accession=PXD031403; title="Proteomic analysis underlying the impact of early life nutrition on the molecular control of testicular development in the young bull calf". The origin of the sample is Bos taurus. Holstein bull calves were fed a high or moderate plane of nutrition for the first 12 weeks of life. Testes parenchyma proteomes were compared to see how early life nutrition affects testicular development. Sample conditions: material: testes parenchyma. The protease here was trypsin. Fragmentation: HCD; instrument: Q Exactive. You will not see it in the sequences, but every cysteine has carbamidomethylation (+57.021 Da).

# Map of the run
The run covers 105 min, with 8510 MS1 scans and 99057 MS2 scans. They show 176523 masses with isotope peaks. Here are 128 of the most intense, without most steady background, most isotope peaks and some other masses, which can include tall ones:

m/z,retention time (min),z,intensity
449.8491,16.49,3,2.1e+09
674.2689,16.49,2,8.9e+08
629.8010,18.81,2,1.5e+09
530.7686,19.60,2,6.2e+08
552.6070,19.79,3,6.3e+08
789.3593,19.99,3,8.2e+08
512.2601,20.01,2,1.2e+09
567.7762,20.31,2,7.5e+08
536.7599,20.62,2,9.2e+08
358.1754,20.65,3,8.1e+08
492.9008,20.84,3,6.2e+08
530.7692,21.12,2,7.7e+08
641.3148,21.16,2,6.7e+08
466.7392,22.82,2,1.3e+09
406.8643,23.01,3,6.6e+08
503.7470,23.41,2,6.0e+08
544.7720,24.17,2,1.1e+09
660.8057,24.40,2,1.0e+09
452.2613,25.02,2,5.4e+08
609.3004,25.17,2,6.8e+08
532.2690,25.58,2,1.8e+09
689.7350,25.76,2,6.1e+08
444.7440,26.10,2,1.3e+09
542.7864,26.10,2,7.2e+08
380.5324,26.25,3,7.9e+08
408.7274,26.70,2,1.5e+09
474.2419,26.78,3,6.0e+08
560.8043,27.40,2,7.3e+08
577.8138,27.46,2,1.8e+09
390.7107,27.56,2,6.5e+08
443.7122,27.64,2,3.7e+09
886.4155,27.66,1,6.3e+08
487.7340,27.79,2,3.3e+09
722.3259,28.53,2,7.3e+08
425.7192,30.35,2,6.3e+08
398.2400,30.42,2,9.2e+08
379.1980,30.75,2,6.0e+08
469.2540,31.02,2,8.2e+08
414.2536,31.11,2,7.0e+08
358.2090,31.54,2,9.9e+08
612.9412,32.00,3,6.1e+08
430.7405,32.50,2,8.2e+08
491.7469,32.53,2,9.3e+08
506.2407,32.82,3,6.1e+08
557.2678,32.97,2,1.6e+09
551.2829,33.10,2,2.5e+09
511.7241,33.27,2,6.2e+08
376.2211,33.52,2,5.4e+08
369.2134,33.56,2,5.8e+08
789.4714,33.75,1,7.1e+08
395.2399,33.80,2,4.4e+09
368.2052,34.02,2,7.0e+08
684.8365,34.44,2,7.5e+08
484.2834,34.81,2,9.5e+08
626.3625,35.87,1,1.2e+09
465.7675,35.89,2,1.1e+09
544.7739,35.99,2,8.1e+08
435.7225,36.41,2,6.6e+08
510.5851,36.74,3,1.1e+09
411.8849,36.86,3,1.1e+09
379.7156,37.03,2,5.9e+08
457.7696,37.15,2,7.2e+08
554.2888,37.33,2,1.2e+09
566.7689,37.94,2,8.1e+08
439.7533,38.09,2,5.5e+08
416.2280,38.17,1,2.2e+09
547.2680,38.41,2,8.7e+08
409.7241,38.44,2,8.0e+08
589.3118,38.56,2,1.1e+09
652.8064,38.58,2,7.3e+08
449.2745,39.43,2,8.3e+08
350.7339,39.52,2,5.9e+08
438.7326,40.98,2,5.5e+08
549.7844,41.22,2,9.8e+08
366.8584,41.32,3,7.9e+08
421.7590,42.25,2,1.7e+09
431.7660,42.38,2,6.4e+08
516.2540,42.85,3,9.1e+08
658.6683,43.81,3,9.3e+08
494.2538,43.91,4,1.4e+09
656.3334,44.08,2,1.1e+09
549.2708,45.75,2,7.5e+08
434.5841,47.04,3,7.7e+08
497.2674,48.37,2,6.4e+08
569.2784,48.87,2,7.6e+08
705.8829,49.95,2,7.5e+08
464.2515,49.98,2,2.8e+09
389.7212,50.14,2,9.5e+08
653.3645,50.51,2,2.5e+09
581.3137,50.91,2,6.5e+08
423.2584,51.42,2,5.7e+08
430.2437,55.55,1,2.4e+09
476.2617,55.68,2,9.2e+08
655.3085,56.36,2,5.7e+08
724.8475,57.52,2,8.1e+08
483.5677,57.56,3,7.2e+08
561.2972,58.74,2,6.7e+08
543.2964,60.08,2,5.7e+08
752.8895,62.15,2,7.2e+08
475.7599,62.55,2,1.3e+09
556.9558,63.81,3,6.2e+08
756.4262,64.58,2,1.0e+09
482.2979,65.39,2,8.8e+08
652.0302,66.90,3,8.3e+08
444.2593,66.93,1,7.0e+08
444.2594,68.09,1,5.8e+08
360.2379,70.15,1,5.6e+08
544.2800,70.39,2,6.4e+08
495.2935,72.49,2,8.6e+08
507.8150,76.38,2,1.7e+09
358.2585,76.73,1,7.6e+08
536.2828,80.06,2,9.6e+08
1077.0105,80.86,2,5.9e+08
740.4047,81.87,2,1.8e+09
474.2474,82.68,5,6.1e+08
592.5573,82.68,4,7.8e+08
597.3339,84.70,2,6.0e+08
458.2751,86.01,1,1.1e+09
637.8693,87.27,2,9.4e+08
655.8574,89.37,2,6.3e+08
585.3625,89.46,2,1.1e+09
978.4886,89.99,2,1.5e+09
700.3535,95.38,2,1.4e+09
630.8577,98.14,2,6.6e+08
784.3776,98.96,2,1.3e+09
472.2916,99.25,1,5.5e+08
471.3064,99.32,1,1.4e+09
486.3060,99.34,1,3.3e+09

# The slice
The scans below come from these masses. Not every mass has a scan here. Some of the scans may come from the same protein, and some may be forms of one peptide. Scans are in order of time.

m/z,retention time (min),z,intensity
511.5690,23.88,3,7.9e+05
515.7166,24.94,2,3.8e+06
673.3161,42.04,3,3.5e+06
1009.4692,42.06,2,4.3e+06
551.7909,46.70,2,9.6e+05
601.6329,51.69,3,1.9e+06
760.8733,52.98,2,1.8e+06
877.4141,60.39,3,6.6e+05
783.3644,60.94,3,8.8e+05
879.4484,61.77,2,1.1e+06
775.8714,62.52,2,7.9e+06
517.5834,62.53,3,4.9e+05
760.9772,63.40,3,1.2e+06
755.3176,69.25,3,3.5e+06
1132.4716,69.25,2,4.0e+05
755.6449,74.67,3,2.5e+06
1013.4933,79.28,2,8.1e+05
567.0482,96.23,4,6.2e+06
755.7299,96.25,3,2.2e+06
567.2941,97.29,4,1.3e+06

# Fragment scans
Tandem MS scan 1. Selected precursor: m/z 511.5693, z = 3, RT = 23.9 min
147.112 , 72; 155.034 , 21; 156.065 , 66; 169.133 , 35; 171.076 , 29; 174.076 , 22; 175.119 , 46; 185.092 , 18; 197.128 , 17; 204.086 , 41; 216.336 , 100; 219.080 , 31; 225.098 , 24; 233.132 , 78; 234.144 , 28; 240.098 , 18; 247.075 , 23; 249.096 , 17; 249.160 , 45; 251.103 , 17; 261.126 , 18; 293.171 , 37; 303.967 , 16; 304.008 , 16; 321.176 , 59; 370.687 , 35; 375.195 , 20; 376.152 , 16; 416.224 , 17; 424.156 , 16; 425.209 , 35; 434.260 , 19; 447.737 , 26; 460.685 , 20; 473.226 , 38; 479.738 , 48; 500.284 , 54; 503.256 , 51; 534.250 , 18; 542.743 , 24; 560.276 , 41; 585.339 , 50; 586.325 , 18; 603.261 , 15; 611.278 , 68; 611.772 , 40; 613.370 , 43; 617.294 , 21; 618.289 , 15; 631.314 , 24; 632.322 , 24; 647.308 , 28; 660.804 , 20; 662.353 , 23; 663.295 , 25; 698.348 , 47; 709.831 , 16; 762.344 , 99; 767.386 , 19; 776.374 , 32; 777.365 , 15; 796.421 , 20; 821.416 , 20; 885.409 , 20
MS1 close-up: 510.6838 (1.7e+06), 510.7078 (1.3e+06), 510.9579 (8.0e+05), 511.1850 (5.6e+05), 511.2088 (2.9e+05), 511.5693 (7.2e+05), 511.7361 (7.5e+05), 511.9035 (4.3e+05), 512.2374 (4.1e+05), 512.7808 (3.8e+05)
Top hit: DPVHSCDHPLAER
Posterior probability: 90%
Other contenders: -
Fragment ions:
| m/z | ion |
|---|---|
| 175.119 | y(1)+ |
| 185.092 | a(2)+ |
| 293.171 | y(5)++ |
| 375.195 | y(3)+ |
| 473.226 | y(12)+++ |
| 542.743 | y(9)++ |
| 585.339 | y(5)+ |
| 611.278 | y(10)++ |
| 660.804 | y(11)++ |

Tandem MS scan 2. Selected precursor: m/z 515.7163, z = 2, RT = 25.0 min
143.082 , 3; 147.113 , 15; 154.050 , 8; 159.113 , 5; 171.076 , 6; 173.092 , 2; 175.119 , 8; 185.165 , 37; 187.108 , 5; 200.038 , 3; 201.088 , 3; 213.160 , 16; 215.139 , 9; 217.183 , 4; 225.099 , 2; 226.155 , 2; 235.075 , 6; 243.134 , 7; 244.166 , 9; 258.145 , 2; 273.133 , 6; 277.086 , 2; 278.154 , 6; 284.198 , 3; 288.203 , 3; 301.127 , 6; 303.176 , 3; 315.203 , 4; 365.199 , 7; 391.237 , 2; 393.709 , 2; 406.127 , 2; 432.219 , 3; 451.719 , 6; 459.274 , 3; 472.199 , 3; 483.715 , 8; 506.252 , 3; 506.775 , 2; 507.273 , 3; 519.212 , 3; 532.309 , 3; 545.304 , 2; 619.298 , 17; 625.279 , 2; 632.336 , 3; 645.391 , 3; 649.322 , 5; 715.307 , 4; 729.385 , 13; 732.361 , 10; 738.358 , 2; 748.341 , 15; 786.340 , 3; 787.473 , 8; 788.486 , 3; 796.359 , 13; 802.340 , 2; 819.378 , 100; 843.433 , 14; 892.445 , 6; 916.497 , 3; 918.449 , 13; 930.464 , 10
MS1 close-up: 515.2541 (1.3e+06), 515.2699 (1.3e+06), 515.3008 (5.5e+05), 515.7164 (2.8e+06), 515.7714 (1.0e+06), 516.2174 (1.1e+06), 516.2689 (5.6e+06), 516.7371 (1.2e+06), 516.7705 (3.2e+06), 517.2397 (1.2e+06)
Top hit: SM[+15.9949]M[+15.9949]EEIMK
Posterior probability: 90%
Other contenders: -
Fragment ions:
| m/z | ion |
|---|---|
| 147.113 | y(1)+ |
| 171.076 | b(2)-CH4SO+ |
| 235.075 | b(2)+ |
| 278.154 | y(2)+ |
| 391.237 | y(3)+ |
| 472.199 | y(7)++ |
| 483.715 | parent-CH4SO++ |
| 649.322 | y(5)+ |
| 732.361 | y(6)-CH4SO+ |
| 796.359 | y(6)+ |

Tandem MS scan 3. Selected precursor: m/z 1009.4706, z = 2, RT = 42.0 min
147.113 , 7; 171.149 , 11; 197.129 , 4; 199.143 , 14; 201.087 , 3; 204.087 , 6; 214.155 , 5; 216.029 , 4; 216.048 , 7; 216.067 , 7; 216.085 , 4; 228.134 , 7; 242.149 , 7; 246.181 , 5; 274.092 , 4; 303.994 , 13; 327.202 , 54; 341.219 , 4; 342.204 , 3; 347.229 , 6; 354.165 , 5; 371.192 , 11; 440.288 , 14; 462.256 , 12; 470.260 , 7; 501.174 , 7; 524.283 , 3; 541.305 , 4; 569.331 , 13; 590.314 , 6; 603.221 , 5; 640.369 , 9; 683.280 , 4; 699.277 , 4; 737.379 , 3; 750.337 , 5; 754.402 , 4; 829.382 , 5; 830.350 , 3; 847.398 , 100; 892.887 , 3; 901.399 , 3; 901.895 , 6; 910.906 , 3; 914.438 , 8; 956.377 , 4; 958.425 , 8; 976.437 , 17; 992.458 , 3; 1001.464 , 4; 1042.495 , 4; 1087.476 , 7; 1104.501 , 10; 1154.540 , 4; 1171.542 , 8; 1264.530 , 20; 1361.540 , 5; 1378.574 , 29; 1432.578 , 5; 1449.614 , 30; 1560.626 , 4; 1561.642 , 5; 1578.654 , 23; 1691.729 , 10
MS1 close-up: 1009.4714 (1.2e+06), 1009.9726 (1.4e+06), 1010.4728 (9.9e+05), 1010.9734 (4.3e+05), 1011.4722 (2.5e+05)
Top hit: VVQLEANCQEPCQDTVK
Posterior probability: 99%
Other contenders: -
Fragment ions:
| m/z | ion |
|---|---|
| 147.113 | y(1)+ |
| 171.149 | a(2)+ |
| 199.143 | b(2)+ |
| 201.087 | int. EA |
| 214.155 | int. QL-CO |
| 228.134 | int. VQ |
| 242.149 | int. QL |
| 246.181 | y(2)+ |
| 327.202 | b(3)+ |
| 341.219 | int. VQL |
| 347.229 | y(3)+ |
| 371.192 | int. QLE |
| 440.288 | b(4)+ |
| 462.256 | y(4)+ |
| 470.260 | int. VQLE |
| 501.174 | int. PCQD |
| 569.331 | b(5)+ |
| 590.314 | y(5)+ |
| 640.369 | b(6)+ |
| 737.379 | b(7)-NH3+ |
| 754.402 | b(7)+ |
| 829.382 | y(7)-H2O+ |
| 847.398 | y(7)+ |
| 901.399 | y(15)-H2O++ |
| 901.895 | y(15)-NH3++ |
| 914.438 | b(8)+ |
| 958.425 | y(8)-H2O+ |
| 976.437 | y(8)+ |
| 1042.495 | b(9)+ |
| 1087.476 | y(9)-NH3+ |
| 1104.501 | y(9)+ |
| 1171.542 | b(10)+ |
| 1264.530 | y(10)+ |
| 1361.540 | y(11)-NH3+ |
| 1378.574 | y(11)+ |
| 1432.578 | y(12)-NH3+ |
| 1449.614 | y(12)+ |
| 1578.654 | y(13)+ |
| 1691.729 | y(14)+ |

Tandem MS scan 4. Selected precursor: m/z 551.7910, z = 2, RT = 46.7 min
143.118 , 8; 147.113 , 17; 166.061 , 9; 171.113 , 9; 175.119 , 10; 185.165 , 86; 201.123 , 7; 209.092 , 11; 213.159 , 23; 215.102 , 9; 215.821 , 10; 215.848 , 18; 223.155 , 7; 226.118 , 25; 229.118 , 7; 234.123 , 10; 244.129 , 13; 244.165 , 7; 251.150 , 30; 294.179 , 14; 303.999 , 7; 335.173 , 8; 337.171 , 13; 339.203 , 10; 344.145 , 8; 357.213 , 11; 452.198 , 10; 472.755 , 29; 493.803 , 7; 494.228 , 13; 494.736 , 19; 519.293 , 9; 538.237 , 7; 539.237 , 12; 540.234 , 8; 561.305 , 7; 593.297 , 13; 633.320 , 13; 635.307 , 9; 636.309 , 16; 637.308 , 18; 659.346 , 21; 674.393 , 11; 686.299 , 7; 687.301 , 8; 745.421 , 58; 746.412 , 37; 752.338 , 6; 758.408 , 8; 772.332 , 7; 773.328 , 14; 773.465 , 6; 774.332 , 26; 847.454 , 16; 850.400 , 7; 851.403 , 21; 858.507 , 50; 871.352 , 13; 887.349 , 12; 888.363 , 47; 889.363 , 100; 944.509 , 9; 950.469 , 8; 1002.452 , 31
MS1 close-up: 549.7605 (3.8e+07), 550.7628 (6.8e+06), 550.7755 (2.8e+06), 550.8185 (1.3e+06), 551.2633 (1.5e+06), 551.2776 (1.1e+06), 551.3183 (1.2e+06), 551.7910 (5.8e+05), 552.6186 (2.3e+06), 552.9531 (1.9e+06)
Top hit: ASPTLDLTER
Posterior probability: 90%
Other contenders: -
Fragment ions:
| m/z | ion |
|---|---|
| 175.119 | y(1)+ |
| 472.755 | y(8)++ |
| 633.320 | y(5)+ |
| 746.412 | y(6)+ |
| 847.454 | y(7)+ |
| 944.509 | y(8)+ |

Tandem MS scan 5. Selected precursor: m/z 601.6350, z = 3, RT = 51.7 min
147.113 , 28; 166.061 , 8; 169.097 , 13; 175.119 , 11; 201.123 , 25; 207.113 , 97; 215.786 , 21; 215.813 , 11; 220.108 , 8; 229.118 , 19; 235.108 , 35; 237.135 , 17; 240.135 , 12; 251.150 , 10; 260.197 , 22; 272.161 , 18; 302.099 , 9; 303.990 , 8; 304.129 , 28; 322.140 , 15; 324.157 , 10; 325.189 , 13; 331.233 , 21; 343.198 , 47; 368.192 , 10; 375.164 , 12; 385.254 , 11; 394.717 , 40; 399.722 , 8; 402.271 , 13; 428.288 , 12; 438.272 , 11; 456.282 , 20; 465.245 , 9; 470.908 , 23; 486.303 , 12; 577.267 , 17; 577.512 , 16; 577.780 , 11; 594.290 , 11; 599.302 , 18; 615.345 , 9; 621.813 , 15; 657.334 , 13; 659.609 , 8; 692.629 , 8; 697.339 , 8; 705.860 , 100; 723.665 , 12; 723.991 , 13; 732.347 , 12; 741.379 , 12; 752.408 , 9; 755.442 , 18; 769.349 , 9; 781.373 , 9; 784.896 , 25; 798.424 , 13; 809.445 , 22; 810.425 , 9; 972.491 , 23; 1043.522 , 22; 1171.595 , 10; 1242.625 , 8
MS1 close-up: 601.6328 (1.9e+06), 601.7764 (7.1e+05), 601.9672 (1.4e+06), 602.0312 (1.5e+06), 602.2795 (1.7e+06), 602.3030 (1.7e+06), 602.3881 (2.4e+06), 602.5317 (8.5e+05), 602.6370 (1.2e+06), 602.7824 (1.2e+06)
Top hit: SFSAPAAQAYGHETPLR
Posterior probability: 99%
Other contenders: -
Fragment ions:
| m/z | ion |
|---|---|
| 169.097 | int. AP |
| 175.119 | y(1)+ |
| 207.113 | a(2)+ |
| 235.108 | b(2)+ |
| 240.135 | int. APA |
| 304.129 | b(3)-H2O+ |
| 322.140 | b(3)+ |
| 368.192 | y(6)-NH3++ |
| 375.164 | b(4)-H2O+ |
| 385.254 | y(3)+ |
| 486.303 | y(4)+ |
| 577.780 | y(10)-NH3++ |
| 615.345 | y(5)+ |
| 621.813 | y(11)++ |
| 657.334 | y(12)++ |
| 697.339 | y(13)-NH3++ |
| 705.860 | y(13)++ |
| 741.379 | y(14)++ |
| 752.408 | y(6)+ |
| 784.896 | y(15)++ |
| 972.491 | y(8)+ |
| 1043.522 | y(9)+ |
| 1171.595 | y(10)+ |
| 1242.625 | y(11)+ |

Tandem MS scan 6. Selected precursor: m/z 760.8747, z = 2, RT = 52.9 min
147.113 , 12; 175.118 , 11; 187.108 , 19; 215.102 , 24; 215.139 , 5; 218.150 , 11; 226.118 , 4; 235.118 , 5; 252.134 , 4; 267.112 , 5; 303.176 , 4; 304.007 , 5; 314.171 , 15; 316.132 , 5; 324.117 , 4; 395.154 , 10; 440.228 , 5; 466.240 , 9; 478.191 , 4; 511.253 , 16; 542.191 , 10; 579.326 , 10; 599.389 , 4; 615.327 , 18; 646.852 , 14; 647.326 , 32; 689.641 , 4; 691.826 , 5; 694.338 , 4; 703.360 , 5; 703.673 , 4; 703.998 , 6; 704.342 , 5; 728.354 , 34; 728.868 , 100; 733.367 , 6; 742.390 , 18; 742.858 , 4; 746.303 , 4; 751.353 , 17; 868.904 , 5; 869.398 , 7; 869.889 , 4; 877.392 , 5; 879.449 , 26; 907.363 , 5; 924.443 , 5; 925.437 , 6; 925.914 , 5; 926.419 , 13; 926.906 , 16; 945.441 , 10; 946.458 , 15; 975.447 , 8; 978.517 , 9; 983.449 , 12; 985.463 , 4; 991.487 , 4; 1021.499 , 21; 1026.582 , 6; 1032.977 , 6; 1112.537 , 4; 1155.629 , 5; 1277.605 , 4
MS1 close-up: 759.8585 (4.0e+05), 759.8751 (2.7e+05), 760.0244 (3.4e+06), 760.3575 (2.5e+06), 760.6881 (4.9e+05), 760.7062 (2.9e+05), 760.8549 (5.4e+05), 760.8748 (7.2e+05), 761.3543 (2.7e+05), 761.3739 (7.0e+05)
Top hit: DAIVAELDREM[+15.9949]SR
Posterior probability: 60%
Other contenders: -
Fragment ions:
| m/z | ion |
|---|---|
| 175.118 | y(1)+ |
| 694.338 | y(5)+ |
| 703.360 | y(12)++ |
| 728.868 | parent-CH4SO++ |
| 1112.537 | b(10)+ |

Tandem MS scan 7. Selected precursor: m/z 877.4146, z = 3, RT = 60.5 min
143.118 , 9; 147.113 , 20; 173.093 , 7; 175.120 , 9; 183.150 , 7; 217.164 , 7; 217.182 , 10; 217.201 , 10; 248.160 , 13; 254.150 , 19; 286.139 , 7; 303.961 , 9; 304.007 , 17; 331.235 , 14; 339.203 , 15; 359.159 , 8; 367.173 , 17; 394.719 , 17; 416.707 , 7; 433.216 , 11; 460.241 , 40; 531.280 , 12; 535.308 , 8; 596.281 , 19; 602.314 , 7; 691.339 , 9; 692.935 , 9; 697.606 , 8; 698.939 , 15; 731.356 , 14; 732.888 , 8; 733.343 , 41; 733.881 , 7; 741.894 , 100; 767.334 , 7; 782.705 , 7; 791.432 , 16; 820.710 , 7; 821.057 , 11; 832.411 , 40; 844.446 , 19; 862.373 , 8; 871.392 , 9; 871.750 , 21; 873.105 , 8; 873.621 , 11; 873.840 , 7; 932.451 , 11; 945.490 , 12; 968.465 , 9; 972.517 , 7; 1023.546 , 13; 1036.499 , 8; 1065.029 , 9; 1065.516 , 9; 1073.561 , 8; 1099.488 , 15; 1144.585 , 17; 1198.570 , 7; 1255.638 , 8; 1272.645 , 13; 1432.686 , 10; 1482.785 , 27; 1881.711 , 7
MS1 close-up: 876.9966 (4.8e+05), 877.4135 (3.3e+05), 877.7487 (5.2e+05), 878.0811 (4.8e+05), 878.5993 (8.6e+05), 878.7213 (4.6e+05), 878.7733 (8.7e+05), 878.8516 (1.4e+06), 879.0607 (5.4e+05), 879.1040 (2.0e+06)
Top hit: GIDSEGHAANFVETEQIVHYNGSR
Posterior probability: 99%
Other contenders: -
Fragment ions:
| m/z | ion |
|---|---|
| 143.118 | a(2)+ |
| 175.120 | y(1)+ |
| 286.139 | b(3)+ |
| 359.159 | int. TEQ |
| 367.173 | y(6)++ |
| 416.707 | y(7)++ |
| 433.216 | y(4)+ |
| 596.281 | y(5)+ |
| 733.343 | y(6)+ |
| 767.334 | b(8)+ |
| 820.710 | y(22)+++ |
| 832.411 | y(7)+ |
| 871.750 | parent-NH3+++ |
| 932.451 | y(16)++ |
| 945.490 | y(8)+ |
| 1036.499 | y(18)++ |
| 1065.029 | y(19)++ |
| 1073.561 | y(9)+ |
| 1099.488 | b(11)+ |
| 1198.570 | b(12)+ |
| 1432.686 | y(12)+ |

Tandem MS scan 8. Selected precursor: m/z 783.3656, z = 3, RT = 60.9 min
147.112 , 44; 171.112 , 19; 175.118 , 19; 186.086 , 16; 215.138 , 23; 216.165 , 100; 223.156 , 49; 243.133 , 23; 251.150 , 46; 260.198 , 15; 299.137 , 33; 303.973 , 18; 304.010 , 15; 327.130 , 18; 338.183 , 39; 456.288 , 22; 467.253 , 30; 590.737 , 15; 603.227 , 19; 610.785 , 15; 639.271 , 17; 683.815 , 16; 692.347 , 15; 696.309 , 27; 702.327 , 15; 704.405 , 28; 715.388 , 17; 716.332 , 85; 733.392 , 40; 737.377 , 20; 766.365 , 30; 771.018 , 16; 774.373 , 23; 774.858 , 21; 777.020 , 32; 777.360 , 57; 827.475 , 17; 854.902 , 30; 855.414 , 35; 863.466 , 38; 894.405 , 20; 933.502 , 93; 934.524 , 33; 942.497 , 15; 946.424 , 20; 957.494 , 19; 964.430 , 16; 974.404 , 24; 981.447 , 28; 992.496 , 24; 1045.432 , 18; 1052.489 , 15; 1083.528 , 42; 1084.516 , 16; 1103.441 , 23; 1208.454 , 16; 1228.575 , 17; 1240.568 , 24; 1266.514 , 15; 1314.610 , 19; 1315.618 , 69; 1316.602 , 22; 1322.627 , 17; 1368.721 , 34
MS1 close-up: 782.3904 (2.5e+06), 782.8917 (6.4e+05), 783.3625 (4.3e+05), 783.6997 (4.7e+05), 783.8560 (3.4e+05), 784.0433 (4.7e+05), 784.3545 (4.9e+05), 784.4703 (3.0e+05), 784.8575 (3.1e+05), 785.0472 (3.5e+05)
Top hit: no confident match

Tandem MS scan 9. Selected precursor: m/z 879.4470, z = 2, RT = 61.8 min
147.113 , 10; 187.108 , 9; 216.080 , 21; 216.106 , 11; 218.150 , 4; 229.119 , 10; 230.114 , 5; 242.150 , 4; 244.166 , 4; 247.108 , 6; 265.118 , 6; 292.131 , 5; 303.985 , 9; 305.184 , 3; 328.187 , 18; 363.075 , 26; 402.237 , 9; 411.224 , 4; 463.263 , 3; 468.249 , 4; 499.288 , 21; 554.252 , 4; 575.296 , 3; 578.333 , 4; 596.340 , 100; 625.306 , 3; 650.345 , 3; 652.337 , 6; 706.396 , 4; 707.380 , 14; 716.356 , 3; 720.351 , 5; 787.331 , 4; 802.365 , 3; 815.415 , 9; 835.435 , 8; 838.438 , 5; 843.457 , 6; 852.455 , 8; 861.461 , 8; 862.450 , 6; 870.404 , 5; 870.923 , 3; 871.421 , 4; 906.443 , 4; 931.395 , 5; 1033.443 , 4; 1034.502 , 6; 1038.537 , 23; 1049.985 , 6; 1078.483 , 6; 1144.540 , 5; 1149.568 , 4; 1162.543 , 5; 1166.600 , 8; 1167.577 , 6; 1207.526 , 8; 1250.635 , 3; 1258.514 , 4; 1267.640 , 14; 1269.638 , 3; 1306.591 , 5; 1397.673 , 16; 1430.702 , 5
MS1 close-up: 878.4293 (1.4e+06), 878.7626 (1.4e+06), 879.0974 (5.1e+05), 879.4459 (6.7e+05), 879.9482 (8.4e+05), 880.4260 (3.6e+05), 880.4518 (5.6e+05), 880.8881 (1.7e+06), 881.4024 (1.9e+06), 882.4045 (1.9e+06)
Top hit: LDVYTQWQQPPPSAK
Posterior probability: 99%
Other contenders: -
Fragment ions:
| m/z | ion |
|---|---|
| 147.113 | y(1)+ |
| 218.150 | y(2)+ |
| 229.119 | b(2)+ |
| 230.114 | int. TQ |
| 247.108 | int. YT-H2O |
| 265.118 | int. YT |
| 305.184 | y(3)+ |
| 328.187 | b(3)+ |
| 402.237 | y(4)+ |
| 499.288 | y(5)+ |
| 575.296 | y(10)-NH3++ |
| 578.333 | y(6)-H2O+ |
| 596.340 | y(6)+ |
| 706.396 | y(7)-H2O+ |
| 707.380 | y(7)-NH3+ |
| 720.351 | b(6)+ |
| 835.435 | y(8)-NH3+ |
| 852.455 | y(8)+ |
| 870.923 | parent-NH3++ |
| 871.421 | parent-NH3++ iso1 |
| 906.443 | b(7)+ |
| 1034.502 | b(8)+ |
| 1038.537 | y(9)+ |
| 1144.540 | b(9)-H2O+ |
| 1149.568 | y(10)-NH3+ |
| 1162.543 | b(9)+ |
| 1166.600 | y(10)+ |
| 1250.635 | y(11)-NH3+ |
| 1267.640 | y(11)+ |
| 1430.702 | y(12)+ |

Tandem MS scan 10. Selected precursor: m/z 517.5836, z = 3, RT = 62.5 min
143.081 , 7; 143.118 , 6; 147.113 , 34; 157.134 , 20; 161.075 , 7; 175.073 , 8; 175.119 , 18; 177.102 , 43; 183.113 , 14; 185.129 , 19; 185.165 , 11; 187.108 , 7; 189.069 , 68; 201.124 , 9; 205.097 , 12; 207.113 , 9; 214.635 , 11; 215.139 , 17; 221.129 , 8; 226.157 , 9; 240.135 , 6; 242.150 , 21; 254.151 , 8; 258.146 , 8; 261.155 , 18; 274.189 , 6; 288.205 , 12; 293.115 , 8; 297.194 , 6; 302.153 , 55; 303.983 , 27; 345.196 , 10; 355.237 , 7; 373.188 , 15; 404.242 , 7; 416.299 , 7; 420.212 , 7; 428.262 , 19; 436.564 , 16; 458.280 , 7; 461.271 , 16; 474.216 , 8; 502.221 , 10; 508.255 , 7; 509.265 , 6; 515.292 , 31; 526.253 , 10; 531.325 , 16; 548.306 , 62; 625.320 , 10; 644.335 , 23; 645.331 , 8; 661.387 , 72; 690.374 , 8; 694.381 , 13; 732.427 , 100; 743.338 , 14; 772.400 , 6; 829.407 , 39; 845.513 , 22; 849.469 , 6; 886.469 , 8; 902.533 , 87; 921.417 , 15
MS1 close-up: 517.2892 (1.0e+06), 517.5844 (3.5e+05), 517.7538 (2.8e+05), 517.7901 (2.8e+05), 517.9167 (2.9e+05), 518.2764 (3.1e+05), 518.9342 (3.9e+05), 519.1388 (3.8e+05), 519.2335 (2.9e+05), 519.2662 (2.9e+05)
Top hit: SDEGLYELESPGVR
Posterior probability: 90%
Other contenders: -
Fragment ions:
| m/z | ion |
|---|---|
| 175.073 | a(2)+ |
| 175.119 | y(1)+ |
| 214.635 | y(4)++ |
| 258.146 | y(5)++ |
| 274.189 | y(2)+ |
| 428.262 | y(4)+ |
| 474.216 | a(5)+ |
| 502.221 | b(5)+ |
| 515.292 | y(5)+ |
| 644.335 | y(6)+ |
| 886.469 | y(8)+ |
Another precursor seems to contribute: MGLALSSLNK, charge 2, m/z 517.29; its peaks: y(1)+ 147.113, b(2)+ 189.069, y(2)+ 261.155, b(3)+ 302.153, b(4)+ 373.188, y(4)+ 461.271, y(5)+ 548.306, y(6)+ 661.387, y(7)+ 732.427, y(8)+ 845.513, y(9)+ 902.533

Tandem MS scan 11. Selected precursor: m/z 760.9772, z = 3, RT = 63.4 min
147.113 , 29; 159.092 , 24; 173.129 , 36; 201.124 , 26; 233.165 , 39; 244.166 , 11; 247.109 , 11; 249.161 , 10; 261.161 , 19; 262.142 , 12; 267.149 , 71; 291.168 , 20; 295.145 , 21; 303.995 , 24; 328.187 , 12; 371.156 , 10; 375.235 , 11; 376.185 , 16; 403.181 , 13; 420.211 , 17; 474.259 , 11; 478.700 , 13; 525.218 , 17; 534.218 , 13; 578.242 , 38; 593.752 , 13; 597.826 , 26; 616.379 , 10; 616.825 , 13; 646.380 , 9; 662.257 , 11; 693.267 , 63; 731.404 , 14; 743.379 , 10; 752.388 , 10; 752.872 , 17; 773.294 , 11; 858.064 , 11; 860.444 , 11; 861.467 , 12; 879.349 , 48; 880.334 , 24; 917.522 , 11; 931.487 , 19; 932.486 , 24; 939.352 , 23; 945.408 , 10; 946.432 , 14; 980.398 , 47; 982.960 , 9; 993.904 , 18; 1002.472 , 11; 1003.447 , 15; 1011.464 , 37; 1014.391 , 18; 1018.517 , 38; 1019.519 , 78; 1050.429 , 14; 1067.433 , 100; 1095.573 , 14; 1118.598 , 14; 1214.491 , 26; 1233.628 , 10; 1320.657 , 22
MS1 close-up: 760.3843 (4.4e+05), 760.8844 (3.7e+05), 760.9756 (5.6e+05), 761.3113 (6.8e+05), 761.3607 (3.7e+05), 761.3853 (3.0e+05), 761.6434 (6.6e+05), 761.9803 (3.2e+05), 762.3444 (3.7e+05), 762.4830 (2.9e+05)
Top hit: FFTSHN[+0.9840]GM[+15.9949]QFSTWDSDNDK
Posterior probability: 90%
Other contenders: -
Fragment ions:
| m/z | ion |
|---|---|
| 147.113 | y(1)+ |
| 159.092 | Imm-W |
| 262.142 | y(2)+ |
| 267.149 | a(2)+ |
| 295.145 | b(2)+ |
| 376.185 | y(3)+ |
| 525.218 | b(9)-H2O++ |
| 534.218 | b(9)++ |
| 578.242 | y(5)+ |
| 693.267 | y(6)+ |
| 879.349 | y(7)+ |
| 939.352 | b(8)+ |
| 980.398 | y(8)+ |
| 993.904 | y(17)++ |
| 1067.433 | b(9)+ |
| 1214.491 | b(10)+ |

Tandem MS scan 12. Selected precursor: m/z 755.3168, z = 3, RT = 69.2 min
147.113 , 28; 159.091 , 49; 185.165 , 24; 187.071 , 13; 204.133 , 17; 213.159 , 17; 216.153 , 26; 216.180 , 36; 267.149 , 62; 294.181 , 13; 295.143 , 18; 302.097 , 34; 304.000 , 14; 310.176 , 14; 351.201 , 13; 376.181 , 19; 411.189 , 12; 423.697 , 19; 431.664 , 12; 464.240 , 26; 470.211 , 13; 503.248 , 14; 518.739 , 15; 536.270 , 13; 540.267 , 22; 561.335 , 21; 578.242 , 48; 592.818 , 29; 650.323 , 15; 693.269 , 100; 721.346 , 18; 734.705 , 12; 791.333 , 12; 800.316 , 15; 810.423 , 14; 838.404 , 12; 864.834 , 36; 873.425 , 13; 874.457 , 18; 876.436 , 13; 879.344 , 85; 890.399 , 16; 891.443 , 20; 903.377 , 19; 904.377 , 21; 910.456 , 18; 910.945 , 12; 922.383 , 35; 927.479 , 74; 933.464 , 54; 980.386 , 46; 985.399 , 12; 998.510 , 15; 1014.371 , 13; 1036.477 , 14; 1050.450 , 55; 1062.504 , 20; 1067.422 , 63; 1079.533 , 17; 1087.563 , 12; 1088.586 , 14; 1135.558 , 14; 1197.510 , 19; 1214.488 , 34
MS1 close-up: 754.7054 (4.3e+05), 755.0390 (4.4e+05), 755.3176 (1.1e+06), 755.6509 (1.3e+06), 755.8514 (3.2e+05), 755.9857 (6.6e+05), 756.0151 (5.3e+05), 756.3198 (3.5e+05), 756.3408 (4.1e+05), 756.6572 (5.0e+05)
Relative to scan 11, this peptide measures about 16.98 Da lighter. Shared peaks include scan 11's b(2)+, y(1)+, y(3)+, y(5)+, y(6)+, y(7)+ and y(8)+. Shifted by that mass, divided by the ion's charge: scan 11's b(8)+ to 922.383, b(9)+ to 1050.450, b(10)+ to 1197.510, y(17)++ to 985.399.
Top hit: FFTSHNGMQFSTWDSDNDK
Posterior probability: 99%
Other contenders: -
Fragment ions:
| m/z | ion |
|---|---|
| 147.113 | y(1)+ |
| 159.091 | Imm-W |
| 267.149 | a(2)+ |
| 295.143 | b(2)+ |
| 376.181 | y(3)+ |
| 431.664 | y(7)-NH3++ |
| 578.242 | y(5)+ |
| 693.269 | y(6)+ |
| 791.333 | b(7)+ |
| 879.344 | y(7)+ |
| 904.377 | b(8)-H2O+ |
| 922.383 | b(8)+ |
| 980.386 | y(8)+ |
| 985.399 | y(17)++ |
| 1050.450 | b(9)+ |
| 1067.422 | y(9)+ |
| 1197.510 | b(10)+ |
| 1214.488 | y(10)+ |

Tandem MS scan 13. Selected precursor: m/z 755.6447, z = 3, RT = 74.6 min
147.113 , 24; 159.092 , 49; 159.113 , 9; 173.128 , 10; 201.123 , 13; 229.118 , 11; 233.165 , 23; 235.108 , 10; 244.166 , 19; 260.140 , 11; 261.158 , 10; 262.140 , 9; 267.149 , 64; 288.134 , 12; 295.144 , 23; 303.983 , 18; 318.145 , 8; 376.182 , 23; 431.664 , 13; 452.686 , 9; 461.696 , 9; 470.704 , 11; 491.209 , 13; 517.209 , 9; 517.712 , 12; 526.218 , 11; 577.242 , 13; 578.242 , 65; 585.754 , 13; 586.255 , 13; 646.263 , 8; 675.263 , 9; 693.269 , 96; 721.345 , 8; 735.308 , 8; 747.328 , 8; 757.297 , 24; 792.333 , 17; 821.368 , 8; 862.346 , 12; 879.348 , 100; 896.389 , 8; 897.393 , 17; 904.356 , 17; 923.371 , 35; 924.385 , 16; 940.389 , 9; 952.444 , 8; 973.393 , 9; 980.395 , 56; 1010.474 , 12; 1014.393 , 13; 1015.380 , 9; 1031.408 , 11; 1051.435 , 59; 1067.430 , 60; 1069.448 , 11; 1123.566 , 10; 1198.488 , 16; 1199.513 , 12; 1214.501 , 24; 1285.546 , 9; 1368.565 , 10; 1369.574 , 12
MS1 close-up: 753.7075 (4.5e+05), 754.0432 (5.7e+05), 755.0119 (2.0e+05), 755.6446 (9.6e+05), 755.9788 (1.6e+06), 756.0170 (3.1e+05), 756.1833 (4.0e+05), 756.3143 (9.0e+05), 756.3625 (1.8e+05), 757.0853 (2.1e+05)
Compared with scan 12, this peptide measures about 0.98 Da heavier. Shared peaks include scan 12's y(1)+, y(3)+, y(5)+, y(6)+, y(7)+, y(8)+, y(9)+ and y(10)+. Moved by the same mass: that scan's b(7)+ to 792.333, b(8)+ to 923.371, b(9)+ to 1051.435, b(10)+ to 1198.488.
Top hit: FFTSHN[+0.9840]GMQFSTWDSDNDK
Posterior probability: 95%
Other contenders: -
Fragment ions:
| m/z | ion |
|---|---|
| 147.113 | y(1)+ |
| 159.092 | Imm-W |
| 235.108 | int. FS |
| 260.140 | int. TW-CO |
| 262.140 | y(2)+ |
| 267.149 | a(2)+ |
| 288.134 | int. TW |
| 295.144 | b(2)+ |
| 376.182 | y(3)+ |
| 431.664 | y(7)-NH3++ |
| 491.209 | y(4)+ |
| 517.209 | b(9)-H2O++ |
| 517.712 | b(9)-H2O++ iso1 |
| 526.218 | b(9)++ |
| 578.242 | y(5)+ |
| 675.263 | y(6)-H2O+ |
| 693.269 | y(6)+ |
| 735.308 | b(6)+ |
| 757.297 | y(13)-NH3++ |
| 792.333 | b(7)+ |
| 879.348 | y(7)+ |
| 923.371 | b(8)+ |
| 980.395 | y(8)+ |
| 1051.435 | b(9)+ |
| 1067.430 | y(9)+ |
| 1198.488 | b(10)+ |
| 1214.501 | y(10)+ |
| 1368.565 | b(12)-H2O+ |
| 1369.574 | b(12)-H2O+ iso1 |

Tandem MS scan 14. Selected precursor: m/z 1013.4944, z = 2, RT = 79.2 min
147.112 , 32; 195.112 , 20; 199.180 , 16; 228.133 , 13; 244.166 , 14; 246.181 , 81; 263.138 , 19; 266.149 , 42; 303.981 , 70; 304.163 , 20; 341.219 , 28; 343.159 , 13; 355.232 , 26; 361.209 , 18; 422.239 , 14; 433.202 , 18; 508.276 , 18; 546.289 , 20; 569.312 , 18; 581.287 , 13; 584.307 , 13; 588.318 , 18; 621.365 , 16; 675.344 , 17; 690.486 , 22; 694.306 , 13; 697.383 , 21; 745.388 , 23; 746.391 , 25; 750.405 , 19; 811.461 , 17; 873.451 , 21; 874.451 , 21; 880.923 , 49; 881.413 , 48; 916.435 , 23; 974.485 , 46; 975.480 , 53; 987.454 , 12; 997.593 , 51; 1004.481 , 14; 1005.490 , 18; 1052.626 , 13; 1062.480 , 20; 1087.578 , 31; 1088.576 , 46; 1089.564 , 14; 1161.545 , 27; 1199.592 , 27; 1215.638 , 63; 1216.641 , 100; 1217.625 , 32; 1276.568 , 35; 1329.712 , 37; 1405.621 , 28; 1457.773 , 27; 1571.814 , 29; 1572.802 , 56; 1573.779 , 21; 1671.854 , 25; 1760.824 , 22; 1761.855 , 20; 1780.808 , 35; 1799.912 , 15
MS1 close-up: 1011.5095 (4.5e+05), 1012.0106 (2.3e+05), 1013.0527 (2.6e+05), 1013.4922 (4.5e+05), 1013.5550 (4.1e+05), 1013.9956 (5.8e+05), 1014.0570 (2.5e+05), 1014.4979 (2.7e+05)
Top hit: PPAPGPASGGSGEVDELFDVK
Posterior probability: 99%
Other contenders: -
Fragment ions:
| m/z | ion |
|---|---|
| 147.112 | y(1)+ |
| 195.112 | b(2)+ |
| 246.181 | y(2)+ |
| 266.149 | b(3)+ |
| 361.209 | y(3)+ |
| 508.276 | y(4)+ |
| 588.318 | b(7)+ |
| 621.365 | y(5)+ |
| 675.344 | b(8)+ |
| 750.405 | y(6)+ |
| 880.923 | y(18)++ |
| 916.435 | y(19)++ |
| 1004.481 | parent-H2O++ |
| 1062.480 | b(13)+ |
| 1161.545 | b(14)+ |
| 1276.568 | b(15)+ |
| 1405.621 | b(16)+ |
| 1760.824 | y(18)+ |
| 1780.808 | b(19)+ |

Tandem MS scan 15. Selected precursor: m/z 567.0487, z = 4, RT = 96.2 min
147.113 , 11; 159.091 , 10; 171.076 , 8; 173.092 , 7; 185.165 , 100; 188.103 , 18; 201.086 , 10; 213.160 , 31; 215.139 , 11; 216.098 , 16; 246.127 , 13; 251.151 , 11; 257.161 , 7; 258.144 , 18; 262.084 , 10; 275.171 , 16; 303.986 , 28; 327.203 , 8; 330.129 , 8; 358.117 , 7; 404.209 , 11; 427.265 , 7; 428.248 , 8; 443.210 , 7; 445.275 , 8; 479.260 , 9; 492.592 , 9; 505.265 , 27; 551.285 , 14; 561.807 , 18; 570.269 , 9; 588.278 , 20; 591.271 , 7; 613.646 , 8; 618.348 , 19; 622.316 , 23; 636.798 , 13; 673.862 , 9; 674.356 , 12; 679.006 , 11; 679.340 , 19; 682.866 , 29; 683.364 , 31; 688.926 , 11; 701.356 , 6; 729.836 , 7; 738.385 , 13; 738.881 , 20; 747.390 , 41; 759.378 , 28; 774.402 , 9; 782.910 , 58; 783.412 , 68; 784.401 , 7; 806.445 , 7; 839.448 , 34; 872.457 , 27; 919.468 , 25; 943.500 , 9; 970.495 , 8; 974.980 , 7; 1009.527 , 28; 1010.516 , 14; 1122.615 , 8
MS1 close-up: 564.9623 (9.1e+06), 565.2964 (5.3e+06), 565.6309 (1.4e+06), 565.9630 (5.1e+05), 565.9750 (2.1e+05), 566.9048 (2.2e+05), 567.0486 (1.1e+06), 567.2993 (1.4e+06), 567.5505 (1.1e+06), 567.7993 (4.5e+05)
Top hit: LVNTCLAEELLHIHAFEQK
Posterior probability: 99%
Other contenders: -
Fragment ions:
| m/z | ion |
|---|---|
| 147.113 | y(1)+ |
| 173.092 | int. AE-CO |
| 185.165 | a(2)+ |
| 188.103 | int. NT-CO |
| 201.086 | int. AE |
| 213.160 | b(2)+ |
| 216.098 | int. NT |
| 251.151 | int. LH |
| 257.161 | y(2)-H2O+ |
| 258.144 | y(2)-NH3+ |
| 262.084 | int. TC |
| 275.171 | y(2)+ |
| 327.203 | b(3)+ |
| 330.129 | int. AEE |
| 404.209 | y(3)+ |
| 428.248 | b(4)+ |
| 443.210 | int. LAEE |
| 505.265 | y(8)++ |
| 551.285 | y(4)+ |
| 561.807 | y(9)++ |
| 570.269 | b(5)-H2O+ |
| 588.278 | b(5)+ |
| 618.348 | y(10)++ |
| 622.316 | y(5)+ |
| 673.862 | y(11)-H2O++ |
| 674.356 | y(11)-NH3++ |
| 682.866 | y(11)++ |
| 683.364 | b(6)-H2O+ |
| 701.356 | b(6)+ |
| 738.385 | y(12)-H2O++ |
| 738.881 | y(12)-NH3++ |
| 747.390 | y(12)++ |
| 759.378 | y(6)+ |
| 774.402 | y(13)-NH3++ |
| 782.910 | y(13)++ |
| 783.412 | y(13)++ iso1 |
| 839.448 | y(14)++ |
| 872.457 | y(7)+ |
| 919.468 | y(15)++ |
| 1009.527 | y(8)+ |
| 1122.615 | y(9)+ |

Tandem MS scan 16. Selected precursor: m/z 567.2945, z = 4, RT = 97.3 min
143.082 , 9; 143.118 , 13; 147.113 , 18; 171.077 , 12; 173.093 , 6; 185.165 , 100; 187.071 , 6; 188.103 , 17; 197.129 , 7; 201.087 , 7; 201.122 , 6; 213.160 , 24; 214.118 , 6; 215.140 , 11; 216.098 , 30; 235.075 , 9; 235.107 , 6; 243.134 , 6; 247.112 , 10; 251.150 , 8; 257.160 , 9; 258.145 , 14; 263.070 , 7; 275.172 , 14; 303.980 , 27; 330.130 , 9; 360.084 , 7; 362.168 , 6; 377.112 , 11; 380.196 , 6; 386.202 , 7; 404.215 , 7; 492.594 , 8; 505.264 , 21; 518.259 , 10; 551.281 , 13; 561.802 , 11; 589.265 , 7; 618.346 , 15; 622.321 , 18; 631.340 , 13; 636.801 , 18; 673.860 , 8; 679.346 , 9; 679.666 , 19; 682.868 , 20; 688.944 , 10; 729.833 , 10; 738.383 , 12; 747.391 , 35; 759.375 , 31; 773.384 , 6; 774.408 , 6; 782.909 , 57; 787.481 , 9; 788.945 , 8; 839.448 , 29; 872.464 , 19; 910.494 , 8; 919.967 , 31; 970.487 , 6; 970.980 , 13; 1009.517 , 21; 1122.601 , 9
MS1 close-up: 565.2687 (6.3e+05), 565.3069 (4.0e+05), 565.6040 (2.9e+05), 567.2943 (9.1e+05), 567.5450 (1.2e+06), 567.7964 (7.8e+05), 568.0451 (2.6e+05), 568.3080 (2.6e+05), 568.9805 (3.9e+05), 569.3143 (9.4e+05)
Against scan 15, the neutral mass is about 0.98 Da heavier. Recurring here: scan 15's y(8)++, y(9)+, y(9)++, y(10)++, y(11)++, y(12)++, y(13)++ and y(14)++. Shifted by that mass: scan 15's b(5)+ to 589.265.
Top hit: LVN[+0.9840]TCLAEELLHIHAFEQK
Posterior probability: 95%
Other contenders: -
Fragment ions:
| m/z | ion |
|---|---|
| 147.113 | y(1)+ |
| 173.093 | int. AE-CO |
| 185.165 | a(2)+ |
| 201.087 | int. AE |
| 213.160 | b(2)+ |
| 215.140 | int. EL-CO |
| 243.134 | int. EL |
| 251.150 | int. LH |
| 257.160 | y(2)-H2O+ |
| 258.145 | y(2)-NH3+ |
| 275.172 | y(2)+ |
| 330.130 | int. AEE |
| 377.112 | int. N[+0.9840]TC |
| 380.196 | y(6)++ |
| 386.202 | y(3)-H2O+ |
| 404.215 | y(3)+ |
| 505.264 | y(8)++ |
| 551.281 | y(4)+ |
| 561.802 | y(9)++ |
| 589.265 | b(5)+ |
| 618.346 | y(10)++ |
| 622.321 | y(5)+ |
| 673.860 | y(11)-H2O++ |
| 682.868 | y(11)++ |
| 738.383 | y(12)-H2O++ |
| 747.391 | y(12)++ |
| 759.375 | y(6)+ |
| 773.384 | b(7)+ |
| 774.408 | y(13)-NH3++ |
| 782.909 | y(13)++ |
| 839.448 | y(14)++ |
| 872.464 | y(7)+ |
| 1009.517 | y(8)+ |
| 1122.601 | y(9)+ |

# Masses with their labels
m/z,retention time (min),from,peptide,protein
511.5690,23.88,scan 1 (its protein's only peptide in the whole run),DPVHSCDHPLAER,SCAPER (rests on one peptide)
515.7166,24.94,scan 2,SM[+15.9949]M[+15.9949]EEIMK,FGG
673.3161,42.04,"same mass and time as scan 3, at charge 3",VVQLEANCQEPCQDTVK,FGG
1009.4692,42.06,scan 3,VVQLEANCQEPCQDTVK,FGG
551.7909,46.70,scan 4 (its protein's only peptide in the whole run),ASPTLDLTER,SYNJ1 (rests on one peptide)
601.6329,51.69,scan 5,SFSAPAAQAYGHETPLR,a variant or close relative of TNS1
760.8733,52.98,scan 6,DAIVAELDREM[+15.9949]SR (uncertain),"COPE, if the peptide is right"
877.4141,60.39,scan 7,GIDSEGHAANFVETEQIVHYNGSR,SACM1L
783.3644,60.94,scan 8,unknown,-
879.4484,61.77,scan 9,LDVYTQWQQPPPSAK,PALLD
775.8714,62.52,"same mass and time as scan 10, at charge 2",SDEGLYELESPGVR,CD58
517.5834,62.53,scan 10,SDEGLYELESPGVR,CD58
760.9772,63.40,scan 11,FFTSHN[+0.9840]GM[+15.9949]QFSTWDSDNDK,FGG
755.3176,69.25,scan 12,FFTSHNGMQFSTWDSDNDK,FGG
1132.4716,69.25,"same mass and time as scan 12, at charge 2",FFTSHNGMQFSTWDSDNDK,FGG
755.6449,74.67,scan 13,FFTSHN[+0.9840]GMQFSTWDSDNDK,FGG
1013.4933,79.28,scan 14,PPAPGPASGGSGEVDELFDVK,COPE
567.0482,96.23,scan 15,LVNTCLAEELLHIHAFEQK,BOLA2B
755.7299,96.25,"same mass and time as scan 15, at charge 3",LVNTCLAEELLHIHAFEQK,BOLA2B
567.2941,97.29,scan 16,LVN[+0.9840]TCLAEELLHIHAFEQK,BOLA2B

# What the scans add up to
- Scans 2, 3, 11, 12 and 13: 3 peptides of Fibrinogen gamma-B chain (FGG, P12799). These scans cover residues 112-119, 152-168 and 328-346 of its 444 residues.